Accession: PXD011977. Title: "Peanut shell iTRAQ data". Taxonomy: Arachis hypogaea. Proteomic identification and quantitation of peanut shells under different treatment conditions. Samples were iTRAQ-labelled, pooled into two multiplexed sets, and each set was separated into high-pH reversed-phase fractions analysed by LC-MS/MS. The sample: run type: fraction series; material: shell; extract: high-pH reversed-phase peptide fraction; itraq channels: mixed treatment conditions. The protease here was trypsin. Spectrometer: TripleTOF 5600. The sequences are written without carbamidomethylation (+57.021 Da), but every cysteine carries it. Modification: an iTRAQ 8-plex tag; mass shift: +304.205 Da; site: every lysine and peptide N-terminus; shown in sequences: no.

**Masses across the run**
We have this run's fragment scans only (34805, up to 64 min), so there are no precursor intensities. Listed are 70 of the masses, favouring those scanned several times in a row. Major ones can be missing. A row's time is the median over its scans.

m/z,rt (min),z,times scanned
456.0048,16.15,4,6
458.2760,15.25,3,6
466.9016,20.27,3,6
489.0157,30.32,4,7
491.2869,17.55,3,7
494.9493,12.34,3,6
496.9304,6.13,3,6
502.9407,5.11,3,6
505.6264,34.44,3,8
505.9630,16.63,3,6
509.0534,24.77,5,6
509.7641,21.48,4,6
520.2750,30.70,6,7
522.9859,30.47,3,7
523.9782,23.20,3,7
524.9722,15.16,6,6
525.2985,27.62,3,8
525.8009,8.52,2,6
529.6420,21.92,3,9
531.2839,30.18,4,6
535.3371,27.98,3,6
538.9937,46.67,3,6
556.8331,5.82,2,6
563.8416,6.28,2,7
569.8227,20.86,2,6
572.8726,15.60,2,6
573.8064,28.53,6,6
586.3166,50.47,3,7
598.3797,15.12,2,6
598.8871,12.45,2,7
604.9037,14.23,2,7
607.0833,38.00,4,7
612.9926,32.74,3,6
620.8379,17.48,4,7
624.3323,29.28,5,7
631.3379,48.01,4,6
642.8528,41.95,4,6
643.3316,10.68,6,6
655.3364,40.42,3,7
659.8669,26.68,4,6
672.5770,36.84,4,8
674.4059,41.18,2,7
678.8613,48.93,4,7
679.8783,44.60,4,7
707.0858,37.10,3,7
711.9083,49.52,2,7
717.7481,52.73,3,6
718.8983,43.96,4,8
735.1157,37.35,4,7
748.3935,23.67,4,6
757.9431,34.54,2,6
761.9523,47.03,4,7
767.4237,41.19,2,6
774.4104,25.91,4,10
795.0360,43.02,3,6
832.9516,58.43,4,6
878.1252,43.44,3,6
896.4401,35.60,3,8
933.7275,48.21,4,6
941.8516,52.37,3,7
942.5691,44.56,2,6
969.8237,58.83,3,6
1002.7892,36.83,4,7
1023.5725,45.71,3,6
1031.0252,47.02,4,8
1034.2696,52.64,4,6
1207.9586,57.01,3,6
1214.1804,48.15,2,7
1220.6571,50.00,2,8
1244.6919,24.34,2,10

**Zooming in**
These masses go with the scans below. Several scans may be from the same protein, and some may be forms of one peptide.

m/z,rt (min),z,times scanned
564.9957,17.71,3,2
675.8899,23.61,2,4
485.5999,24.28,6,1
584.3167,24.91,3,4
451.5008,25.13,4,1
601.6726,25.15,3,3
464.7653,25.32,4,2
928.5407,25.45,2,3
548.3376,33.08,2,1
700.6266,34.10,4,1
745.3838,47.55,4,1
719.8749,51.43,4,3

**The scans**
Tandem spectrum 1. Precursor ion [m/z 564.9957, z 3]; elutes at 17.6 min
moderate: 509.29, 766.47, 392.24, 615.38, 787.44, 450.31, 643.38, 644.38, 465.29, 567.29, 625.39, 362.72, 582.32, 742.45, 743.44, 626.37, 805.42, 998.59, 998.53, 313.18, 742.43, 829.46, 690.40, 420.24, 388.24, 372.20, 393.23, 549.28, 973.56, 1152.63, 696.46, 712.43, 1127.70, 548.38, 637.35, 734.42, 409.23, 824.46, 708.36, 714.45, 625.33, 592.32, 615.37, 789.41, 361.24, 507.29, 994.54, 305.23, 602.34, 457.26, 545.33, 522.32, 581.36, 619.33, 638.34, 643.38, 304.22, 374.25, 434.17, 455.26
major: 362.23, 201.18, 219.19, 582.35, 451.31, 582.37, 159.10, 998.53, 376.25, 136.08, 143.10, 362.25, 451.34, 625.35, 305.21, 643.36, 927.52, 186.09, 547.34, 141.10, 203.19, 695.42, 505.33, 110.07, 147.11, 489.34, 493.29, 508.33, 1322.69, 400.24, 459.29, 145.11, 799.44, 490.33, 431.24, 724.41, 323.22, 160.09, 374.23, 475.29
Sequence: GPPSVGQAIMK
Confidence in the match: almost certain
Annotated peaks:
362.23 b1
451.31 y1
459.29 b2
582.35 y2
615.37 a4
625.35 b4-H2O
643.38 b4
724.41 b5-H2O
742.43 b5
766.47 y4
799.44 b6
927.52 b7
998.53 b8

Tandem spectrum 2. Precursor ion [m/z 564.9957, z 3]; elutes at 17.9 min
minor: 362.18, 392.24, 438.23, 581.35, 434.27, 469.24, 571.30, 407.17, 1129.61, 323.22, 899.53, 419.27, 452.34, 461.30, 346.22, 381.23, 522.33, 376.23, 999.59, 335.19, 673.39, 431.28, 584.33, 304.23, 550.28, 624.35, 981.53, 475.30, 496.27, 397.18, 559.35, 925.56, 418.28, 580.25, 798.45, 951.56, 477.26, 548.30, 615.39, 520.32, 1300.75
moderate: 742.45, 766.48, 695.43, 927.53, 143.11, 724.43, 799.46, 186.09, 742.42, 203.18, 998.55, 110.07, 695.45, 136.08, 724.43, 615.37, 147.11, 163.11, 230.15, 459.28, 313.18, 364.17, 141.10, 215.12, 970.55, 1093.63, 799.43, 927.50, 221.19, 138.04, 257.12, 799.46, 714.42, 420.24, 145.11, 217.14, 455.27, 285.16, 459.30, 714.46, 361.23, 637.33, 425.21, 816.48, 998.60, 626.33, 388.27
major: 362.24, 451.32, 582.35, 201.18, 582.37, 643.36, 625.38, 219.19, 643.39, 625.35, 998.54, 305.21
The same precursor as scan 1 and at about the same time. The peaks in common include that scan's b1, b5, b7, b8, y1, y2 and y4.
Sequence: GPPSVGQAIMK
Confidence in the match: almost certain
Annotated peaks:
285.16 internal VGQ
305.21 intact tag
362.24 b1
451.32 y1
469.24 internal PSVGQ
582.35 y2
625.35 b4-H2O
643.36 b4
695.45 y3
724.43 b5-H2O
742.45 b5
766.48 y4
799.46 b6
899.53 a7
927.53 b7
951.56 y6
981.53 b8-NH3
998.55 b8
1093.63 b9-H2O

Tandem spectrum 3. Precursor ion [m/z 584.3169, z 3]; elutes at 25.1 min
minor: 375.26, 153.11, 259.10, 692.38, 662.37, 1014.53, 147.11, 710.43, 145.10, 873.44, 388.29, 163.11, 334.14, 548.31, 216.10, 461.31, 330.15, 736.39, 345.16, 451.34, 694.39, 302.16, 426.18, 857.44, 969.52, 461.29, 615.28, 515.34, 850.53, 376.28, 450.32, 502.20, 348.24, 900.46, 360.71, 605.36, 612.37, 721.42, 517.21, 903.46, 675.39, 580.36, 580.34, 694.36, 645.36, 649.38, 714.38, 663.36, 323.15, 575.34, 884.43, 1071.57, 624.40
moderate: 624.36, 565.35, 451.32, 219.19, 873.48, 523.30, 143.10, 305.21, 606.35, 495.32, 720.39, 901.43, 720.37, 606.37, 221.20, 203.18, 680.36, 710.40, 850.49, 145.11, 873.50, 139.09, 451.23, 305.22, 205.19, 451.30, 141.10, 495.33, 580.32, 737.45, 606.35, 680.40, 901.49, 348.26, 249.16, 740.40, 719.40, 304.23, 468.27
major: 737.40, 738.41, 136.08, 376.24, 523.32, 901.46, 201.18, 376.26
Sequence: AFTNYLGDNK
Confidence in the match: almost certain
Annotated peaks:
136.08 imm Y
348.26 a1
376.24 b1
451.32 y1
495.33 a2
523.32 b2
565.35 y2
606.35 b3-H2O
624.36 b3
662.37 y3-H2O
663.36 y3-NH3
680.40 y3
719.40 y4-H2O
720.37 y4-NH3
720.39 b4-H2O
737.40 y4
738.41 b4
850.49 y5
873.48 a5
884.43 b5-NH3
901.46 b5
1014.53 b6
1071.57 b7

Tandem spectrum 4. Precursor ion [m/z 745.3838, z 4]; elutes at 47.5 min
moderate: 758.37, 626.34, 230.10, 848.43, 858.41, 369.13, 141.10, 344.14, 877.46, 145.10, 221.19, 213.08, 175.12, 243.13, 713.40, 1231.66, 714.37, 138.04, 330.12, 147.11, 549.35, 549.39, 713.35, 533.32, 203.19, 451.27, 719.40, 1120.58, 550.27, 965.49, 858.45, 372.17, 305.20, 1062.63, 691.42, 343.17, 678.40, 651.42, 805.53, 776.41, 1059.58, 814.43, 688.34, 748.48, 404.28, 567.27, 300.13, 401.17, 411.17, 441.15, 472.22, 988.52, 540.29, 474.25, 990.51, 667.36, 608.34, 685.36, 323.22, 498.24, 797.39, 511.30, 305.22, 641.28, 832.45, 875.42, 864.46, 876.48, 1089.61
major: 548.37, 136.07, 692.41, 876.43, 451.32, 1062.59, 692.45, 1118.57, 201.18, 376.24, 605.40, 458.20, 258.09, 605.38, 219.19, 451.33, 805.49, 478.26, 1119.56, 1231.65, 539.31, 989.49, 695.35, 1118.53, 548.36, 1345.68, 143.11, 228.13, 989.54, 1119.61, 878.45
Sequence: AYSSYLELNLDDVEPCISGPK
Confidence in the match: almost certain
Annotated peaks:
136.07 imm Y
344.14 internal LDD
376.24 b1
451.32 y1
539.31 b2
548.37 y2
605.40 y3
608.34 b3-H2O
626.34 b3
695.35 b4-H2O
805.49 y5
858.41 b5-H2O
876.43 b5
989.54 b6
1062.59 y7
1118.57 b7
1231.65 b8
1345.68 b9

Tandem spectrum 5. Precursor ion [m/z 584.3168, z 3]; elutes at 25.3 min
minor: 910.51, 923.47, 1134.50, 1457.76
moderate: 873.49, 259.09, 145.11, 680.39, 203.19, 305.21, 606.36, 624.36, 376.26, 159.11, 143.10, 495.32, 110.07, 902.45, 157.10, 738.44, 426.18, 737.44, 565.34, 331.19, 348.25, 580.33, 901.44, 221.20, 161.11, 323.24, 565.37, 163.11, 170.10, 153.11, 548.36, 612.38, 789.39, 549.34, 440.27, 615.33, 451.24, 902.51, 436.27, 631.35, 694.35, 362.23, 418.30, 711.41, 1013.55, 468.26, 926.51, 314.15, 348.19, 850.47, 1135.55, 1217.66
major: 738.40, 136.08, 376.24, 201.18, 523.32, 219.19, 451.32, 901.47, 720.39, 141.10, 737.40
Same precursor as scan 3 and at about the same time. Shared peaks include scan 3's b1, b2, b3, b4, b5, y1, y3 and y4.
Sequence: AFTNYLGDNK
Confidence in the match: almost certain
Annotated peaks:
136.08 imm Y
305.21 intact tag
348.25 a1
376.24 b1
451.32 y1
495.32 a2
523.32 b2
565.37 y2
606.36 b3-H2O
624.36 b3
680.39 y3
720.39 b4-H2O
737.40 y4
738.40 b4
901.47 b5
1013.55 y6

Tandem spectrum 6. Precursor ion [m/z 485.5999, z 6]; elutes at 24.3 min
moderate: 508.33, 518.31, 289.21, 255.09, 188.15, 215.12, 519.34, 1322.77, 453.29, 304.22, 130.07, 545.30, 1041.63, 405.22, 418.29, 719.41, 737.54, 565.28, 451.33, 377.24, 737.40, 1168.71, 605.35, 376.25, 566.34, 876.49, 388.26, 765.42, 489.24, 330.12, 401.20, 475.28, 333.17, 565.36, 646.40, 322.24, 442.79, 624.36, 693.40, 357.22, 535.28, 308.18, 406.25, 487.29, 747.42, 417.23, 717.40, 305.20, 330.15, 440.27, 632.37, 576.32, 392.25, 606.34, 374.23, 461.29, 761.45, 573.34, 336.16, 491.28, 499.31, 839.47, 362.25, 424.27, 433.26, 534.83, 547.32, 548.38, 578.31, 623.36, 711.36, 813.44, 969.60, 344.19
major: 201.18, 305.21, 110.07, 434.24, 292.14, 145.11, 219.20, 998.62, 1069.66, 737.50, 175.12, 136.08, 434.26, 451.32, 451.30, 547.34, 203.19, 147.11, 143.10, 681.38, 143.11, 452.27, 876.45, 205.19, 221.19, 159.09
Sequence: KFNAVPGHILIDQGEDDK
Confidence in the match: highly likely
Annotated peaks:
110.07 imm H
305.21 intact tag
442.79 b2(2+)
451.32 y1
487.29 b8(3+)
489.24 y6-H2O(2+)
566.34 y2
681.38 y3
737.50 b1
998.62 b3
1069.66 b4
1168.71 b5

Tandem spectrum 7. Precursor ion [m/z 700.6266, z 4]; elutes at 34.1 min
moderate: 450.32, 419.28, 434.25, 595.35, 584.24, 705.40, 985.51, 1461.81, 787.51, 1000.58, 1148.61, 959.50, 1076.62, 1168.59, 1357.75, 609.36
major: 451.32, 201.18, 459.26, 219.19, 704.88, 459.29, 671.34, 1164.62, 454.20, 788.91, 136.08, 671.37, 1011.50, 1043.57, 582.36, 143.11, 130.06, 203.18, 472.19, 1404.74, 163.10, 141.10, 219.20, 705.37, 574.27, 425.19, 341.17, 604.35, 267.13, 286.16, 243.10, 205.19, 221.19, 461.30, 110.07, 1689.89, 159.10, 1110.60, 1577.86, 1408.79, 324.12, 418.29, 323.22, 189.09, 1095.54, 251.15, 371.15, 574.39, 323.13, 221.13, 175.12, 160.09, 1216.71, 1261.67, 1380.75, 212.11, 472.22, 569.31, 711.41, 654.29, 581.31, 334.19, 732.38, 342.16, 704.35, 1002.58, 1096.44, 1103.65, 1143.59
Sequence: ESQRPVYPFPAIVGQDEMK
Confidence in the match: highly likely
Annotated peaks:
136.08 imm Y
434.25 b1
451.32 y1
582.36 y2
704.88 b9(2+)
711.41 y3
788.91 b11(2+)
1011.50 y6
1164.62 b7
1261.67 b8

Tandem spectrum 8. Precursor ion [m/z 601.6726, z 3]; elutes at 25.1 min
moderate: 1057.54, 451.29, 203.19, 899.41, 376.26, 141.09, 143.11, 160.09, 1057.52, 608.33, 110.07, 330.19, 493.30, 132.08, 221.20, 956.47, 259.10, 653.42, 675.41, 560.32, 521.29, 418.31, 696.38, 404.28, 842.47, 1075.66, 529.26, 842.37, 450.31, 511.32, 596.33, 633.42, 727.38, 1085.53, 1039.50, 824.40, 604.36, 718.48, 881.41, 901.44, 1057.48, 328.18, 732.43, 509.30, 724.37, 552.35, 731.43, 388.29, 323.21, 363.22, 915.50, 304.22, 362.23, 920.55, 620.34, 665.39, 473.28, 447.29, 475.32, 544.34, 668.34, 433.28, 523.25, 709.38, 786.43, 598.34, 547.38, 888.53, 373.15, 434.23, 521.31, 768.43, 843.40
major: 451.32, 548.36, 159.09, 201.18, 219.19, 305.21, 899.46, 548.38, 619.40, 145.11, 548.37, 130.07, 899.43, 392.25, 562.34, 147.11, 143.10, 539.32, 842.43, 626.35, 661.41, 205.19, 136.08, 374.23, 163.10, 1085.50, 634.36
Sequence: SFSTDGWVAPK
Confidence in the match: almost certain
Annotated peaks:
159.09 imm W
392.25 b1
451.32 y1
511.32 a2
521.31 b2-H2O
539.32 b2
548.37 y2
608.33 b3-H2O
619.40 y3
626.35 b3
709.38 b4-H2O
718.48 y4
727.38 b4
824.40 b5-H2O
842.43 b5
899.43 b6
1085.53 b7

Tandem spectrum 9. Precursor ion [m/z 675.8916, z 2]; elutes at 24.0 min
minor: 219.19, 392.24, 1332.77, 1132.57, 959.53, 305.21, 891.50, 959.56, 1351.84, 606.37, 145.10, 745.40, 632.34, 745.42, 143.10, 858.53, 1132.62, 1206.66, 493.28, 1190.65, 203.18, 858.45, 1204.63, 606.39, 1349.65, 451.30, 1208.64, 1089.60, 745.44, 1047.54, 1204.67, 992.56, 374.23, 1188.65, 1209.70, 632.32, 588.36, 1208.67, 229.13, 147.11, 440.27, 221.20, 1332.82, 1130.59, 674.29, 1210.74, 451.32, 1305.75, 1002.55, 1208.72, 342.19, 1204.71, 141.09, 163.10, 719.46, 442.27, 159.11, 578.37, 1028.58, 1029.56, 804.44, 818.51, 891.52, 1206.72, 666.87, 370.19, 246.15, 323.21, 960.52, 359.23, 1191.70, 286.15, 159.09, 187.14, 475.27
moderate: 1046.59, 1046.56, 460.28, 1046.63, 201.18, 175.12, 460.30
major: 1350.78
Sequence: STIIGDTLAR
Confidence in the match: highly likely
Annotated peaks:
175.12 y1
229.13 y2-NH3
246.15 y2
359.23 y3
392.24 b1
442.27 y4-H2O
460.28 y4
475.27 b2-H2O
588.36 b3-H2O
606.39 b3
632.34 y6
719.46 b4
745.42 y7
891.50 b6
959.56 y9
992.56 b7

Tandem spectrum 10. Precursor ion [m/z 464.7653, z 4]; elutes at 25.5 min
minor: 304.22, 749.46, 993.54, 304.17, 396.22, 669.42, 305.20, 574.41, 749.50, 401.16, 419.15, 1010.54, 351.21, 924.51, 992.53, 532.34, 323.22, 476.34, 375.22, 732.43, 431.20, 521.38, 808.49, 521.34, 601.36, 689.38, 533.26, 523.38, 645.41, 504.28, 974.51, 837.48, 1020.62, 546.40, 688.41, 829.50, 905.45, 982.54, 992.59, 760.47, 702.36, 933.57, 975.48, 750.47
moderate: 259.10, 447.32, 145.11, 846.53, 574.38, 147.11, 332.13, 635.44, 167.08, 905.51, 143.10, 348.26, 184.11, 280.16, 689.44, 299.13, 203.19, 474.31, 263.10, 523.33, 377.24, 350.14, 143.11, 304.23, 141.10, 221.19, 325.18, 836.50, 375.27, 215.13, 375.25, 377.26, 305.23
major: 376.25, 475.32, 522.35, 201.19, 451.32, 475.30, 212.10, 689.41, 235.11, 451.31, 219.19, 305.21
Sequence: AVVDFSSPNIAK
Confidence in the match: almost certain
Annotated peaks:
184.11 internal PN-CO
212.10 internal PN
235.11 internal FS
263.10 internal DF
299.13 internal SPN
305.21 intact tag
325.18 internal PNI
348.26 a1
375.25 y4(2+)
376.25 b1
396.22 internal PNIA
447.32 a2
451.32 y1
475.32 b2
522.35 y2
546.40 a3
574.38 b3
635.44 y3
689.41 b4
808.49 a5
829.50 y5-NH3
836.50 b5
846.53 y5
905.51 b6-H2O
933.57 y6
992.53 b7-H2O
1010.54 b7

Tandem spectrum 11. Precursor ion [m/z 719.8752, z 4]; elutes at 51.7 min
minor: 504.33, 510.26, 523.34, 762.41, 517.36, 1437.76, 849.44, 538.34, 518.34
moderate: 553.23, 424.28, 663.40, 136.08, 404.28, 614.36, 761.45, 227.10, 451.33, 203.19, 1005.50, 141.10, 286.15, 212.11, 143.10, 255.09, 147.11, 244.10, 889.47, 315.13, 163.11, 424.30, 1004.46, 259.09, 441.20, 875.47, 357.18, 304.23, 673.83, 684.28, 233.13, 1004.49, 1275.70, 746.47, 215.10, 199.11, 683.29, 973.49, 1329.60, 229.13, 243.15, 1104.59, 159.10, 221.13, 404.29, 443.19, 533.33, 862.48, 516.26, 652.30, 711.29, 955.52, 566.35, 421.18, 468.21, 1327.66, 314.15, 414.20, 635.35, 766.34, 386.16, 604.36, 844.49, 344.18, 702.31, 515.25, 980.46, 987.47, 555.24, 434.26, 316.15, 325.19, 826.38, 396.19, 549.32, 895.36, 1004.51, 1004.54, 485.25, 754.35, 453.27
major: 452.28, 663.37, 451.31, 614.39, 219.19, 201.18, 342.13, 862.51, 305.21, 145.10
Sequence: FPNPEDVNEAAIGDLQTFYK
Confidence in the match: highly likely
Annotated peaks:
136.08 imm Y
305.21 intact tag
315.13 internal NEA
342.13 internal PED
357.18 internal DLQ
414.20 internal VNEA
424.28 a1
441.20 internal PEDV
451.31 y1
452.28 b1
553.23 internal PNPED
555.24 internal PEDVN
614.39 y2
663.37 b3
761.45 y3
844.49 y4-H2O
862.51 y4
889.47 b5
987.47 b6-NH3
1004.49 b6
1275.70 y8

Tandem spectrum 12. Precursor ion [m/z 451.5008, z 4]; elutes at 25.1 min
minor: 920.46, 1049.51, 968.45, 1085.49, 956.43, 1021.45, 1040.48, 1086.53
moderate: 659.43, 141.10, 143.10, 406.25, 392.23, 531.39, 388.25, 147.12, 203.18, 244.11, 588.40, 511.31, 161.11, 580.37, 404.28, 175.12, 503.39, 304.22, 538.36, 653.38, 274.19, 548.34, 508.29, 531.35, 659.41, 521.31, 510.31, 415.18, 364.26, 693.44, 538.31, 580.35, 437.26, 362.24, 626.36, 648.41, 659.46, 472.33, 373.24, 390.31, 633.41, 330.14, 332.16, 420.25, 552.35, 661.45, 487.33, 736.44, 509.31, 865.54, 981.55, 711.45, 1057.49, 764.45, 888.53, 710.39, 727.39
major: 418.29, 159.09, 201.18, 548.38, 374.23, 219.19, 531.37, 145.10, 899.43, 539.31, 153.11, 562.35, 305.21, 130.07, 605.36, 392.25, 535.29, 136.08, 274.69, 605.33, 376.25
Same neutral mass as scan 8, at another charge and at about the same time. The peaks in common include scan 8's b1, b2, b4, b6 and y2.
Sequence: SFSTDGWVAPK
Confidence in the match: highly likely
Annotated peaks:
159.09 imm W
274.69 y2(2+)
305.21 intact tag
364.26 a1
392.25 b1
511.31 a2
521.31 b2-H2O
531.35 y2-NH3
539.31 b2
548.38 y2
727.39 b4
899.43 b6

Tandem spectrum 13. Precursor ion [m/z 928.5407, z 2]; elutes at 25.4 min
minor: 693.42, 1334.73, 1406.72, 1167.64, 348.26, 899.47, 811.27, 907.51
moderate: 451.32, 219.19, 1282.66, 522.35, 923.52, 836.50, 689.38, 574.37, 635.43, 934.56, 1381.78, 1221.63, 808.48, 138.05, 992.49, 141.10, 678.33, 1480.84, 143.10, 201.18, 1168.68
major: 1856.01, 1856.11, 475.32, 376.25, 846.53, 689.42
Same neutral mass as scan 10, in a different charge state and at about the same time. Shared peaks include scan 10's b1, b2, b4, b5, y1, y2, y3 and y5.
Sequence: AVVDFSSPNIAK
Confidence in the match: almost certain
Annotated peaks:
348.26 a1
376.25 b1
451.32 y1
475.32 b2
522.35 y2
635.43 y3
689.42 b4
808.48 a5
836.50 b5
846.53 y5
923.52 b6
1221.63 b9
1334.73 b10
1381.78 y10
1480.84 y11

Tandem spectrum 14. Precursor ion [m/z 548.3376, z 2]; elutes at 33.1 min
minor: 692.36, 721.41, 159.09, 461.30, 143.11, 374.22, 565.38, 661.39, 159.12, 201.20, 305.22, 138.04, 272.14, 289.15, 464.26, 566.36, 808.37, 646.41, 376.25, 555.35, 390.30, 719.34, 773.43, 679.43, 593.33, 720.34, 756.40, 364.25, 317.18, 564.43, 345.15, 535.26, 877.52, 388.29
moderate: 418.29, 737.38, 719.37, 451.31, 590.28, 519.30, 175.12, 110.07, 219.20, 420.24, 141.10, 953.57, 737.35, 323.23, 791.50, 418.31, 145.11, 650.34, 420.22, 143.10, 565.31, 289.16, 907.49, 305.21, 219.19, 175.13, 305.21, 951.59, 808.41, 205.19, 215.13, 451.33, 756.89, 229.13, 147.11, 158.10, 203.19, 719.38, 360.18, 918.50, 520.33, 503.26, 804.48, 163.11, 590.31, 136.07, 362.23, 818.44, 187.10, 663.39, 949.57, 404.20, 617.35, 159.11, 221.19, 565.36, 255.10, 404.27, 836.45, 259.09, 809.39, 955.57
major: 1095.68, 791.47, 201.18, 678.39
Sequence: ILTFAAR
Confidence in the match: more likely than not
Annotated peaks:
175.12 y1
229.13 y2-NH3
305.21 intact tag
390.30 a1
464.26 y4
565.31 y5
678.39 y6
1095.68 precursor

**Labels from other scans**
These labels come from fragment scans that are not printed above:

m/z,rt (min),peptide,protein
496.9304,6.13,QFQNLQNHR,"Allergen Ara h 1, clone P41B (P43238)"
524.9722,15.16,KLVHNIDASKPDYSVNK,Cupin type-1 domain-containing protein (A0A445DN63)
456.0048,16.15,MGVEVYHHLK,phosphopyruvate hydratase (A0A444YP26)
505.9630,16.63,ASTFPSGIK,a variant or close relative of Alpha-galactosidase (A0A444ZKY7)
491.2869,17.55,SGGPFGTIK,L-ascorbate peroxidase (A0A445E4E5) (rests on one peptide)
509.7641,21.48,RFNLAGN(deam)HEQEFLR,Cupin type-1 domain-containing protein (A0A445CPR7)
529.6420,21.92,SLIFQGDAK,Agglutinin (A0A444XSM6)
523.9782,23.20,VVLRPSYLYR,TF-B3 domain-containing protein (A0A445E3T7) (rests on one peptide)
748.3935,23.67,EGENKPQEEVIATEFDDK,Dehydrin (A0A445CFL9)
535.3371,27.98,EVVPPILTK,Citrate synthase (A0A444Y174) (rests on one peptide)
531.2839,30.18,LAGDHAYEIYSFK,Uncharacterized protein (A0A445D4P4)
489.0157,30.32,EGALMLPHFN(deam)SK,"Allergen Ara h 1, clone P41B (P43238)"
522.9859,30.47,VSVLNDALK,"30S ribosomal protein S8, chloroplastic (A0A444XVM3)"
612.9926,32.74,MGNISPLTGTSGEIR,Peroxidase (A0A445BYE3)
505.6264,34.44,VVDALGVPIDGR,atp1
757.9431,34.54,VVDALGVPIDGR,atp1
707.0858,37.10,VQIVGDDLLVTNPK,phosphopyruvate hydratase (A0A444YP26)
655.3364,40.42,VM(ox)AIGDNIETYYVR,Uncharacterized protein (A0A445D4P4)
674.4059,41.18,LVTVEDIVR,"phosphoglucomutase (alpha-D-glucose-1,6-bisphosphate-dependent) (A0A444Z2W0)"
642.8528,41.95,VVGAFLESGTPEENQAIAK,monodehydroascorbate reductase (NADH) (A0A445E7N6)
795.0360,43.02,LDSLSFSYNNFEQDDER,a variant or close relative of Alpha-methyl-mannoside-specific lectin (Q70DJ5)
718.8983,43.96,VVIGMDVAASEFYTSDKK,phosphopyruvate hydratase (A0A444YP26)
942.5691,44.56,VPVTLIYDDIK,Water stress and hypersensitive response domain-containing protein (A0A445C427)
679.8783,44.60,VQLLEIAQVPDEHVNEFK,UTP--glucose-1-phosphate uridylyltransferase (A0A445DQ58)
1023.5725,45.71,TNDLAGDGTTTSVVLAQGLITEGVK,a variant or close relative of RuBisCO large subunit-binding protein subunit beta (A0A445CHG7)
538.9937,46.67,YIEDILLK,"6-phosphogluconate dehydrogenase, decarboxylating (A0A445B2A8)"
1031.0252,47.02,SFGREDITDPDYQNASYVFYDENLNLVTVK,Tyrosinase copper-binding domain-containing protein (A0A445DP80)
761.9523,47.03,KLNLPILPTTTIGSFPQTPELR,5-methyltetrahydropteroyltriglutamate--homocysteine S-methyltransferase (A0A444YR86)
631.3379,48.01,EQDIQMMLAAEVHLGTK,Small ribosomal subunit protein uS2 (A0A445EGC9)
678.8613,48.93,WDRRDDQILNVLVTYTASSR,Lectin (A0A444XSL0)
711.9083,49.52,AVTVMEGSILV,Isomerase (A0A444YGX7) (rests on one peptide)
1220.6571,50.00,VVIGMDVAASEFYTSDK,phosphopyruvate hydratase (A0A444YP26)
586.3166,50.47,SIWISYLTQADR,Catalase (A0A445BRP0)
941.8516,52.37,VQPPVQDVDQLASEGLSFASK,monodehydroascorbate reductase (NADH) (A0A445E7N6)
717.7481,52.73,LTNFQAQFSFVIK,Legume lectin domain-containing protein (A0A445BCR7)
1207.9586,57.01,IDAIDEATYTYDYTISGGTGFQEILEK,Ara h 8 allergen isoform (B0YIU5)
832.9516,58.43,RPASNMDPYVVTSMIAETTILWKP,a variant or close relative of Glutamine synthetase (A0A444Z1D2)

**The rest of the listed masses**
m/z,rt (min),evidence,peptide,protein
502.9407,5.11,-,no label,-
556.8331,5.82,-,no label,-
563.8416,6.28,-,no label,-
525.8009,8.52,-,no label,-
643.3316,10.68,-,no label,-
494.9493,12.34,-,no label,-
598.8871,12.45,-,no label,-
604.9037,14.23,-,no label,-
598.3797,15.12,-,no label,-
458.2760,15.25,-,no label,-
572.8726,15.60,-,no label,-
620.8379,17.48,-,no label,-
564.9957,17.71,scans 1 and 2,GPPSVGQAIMK,arginine--tRNA ligase (A0A444YC37)
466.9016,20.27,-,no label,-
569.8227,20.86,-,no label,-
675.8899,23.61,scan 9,STIIGDTLAR,arginine--tRNA ligase (A0A444YC37)
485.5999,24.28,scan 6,KFNAVPGHILIDQGEDDK,S-formylglutathione hydrolase (A0A445CLS5)
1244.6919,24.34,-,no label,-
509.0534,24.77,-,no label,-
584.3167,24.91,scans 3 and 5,AFTNYLGDNK,S-formylglutathione hydrolase (A0A445CLS5)
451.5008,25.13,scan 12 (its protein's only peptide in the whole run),SFSTDGWVAPK,beta-ketoacyl-[acyl-carrier-protein] synthase I (A0A445EPL9) (rests on one peptide)
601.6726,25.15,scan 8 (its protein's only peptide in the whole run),SFSTDGWVAPK,beta-ketoacyl-[acyl-carrier-protein] synthase I (A0A445EPL9) (rests on one peptide)
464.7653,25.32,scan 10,AVVDFSSPNIAK,arginine--tRNA ligase (A0A444YC37)
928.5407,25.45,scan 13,AVVDFSSPNIAK,arginine--tRNA ligase (A0A444YC37)
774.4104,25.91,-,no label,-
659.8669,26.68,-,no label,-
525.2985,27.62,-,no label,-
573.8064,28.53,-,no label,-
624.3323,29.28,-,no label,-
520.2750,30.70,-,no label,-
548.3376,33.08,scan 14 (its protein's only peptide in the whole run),ILTFAAR (uncertain),"SWIM-type domain-containing protein (A0A444XP13), if the peptide is right (rests on one peptide)"
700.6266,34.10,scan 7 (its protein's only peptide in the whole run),ESQRPVYPFPAIVGQDEMK,Mg-protoporphyrin IX chelatase (A0A445BBT0) (rests on one peptide)
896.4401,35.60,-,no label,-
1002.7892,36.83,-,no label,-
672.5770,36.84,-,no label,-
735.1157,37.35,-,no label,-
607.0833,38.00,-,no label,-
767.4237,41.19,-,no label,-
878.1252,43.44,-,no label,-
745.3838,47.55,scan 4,AYSSYLELNLDDVEPCISGPK,aconitate hydratase (A0A445BWT0)
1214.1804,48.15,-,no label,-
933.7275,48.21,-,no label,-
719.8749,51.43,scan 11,FPNPEDVNEAAIGDLQTFYK,arginine--tRNA ligase (A0A444YC37)
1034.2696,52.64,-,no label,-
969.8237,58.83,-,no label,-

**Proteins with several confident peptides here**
- Scans 1, 2, 9, 10, 11 and 13: 4 peptides of arginine--tRNA ligase (Ahy_B07g087421, A0A444YC37). These scans cover residues 126-136, 188-199, 208-217 and 250-269 of its 648 residues.
- Scans 3, 5 and 6: 2 peptides of S-formylglutathione hydrolase (Ahy_A06g026813, A0A445CLS5). These scans cover residues 192-201 and 215-232 of its 287 residues.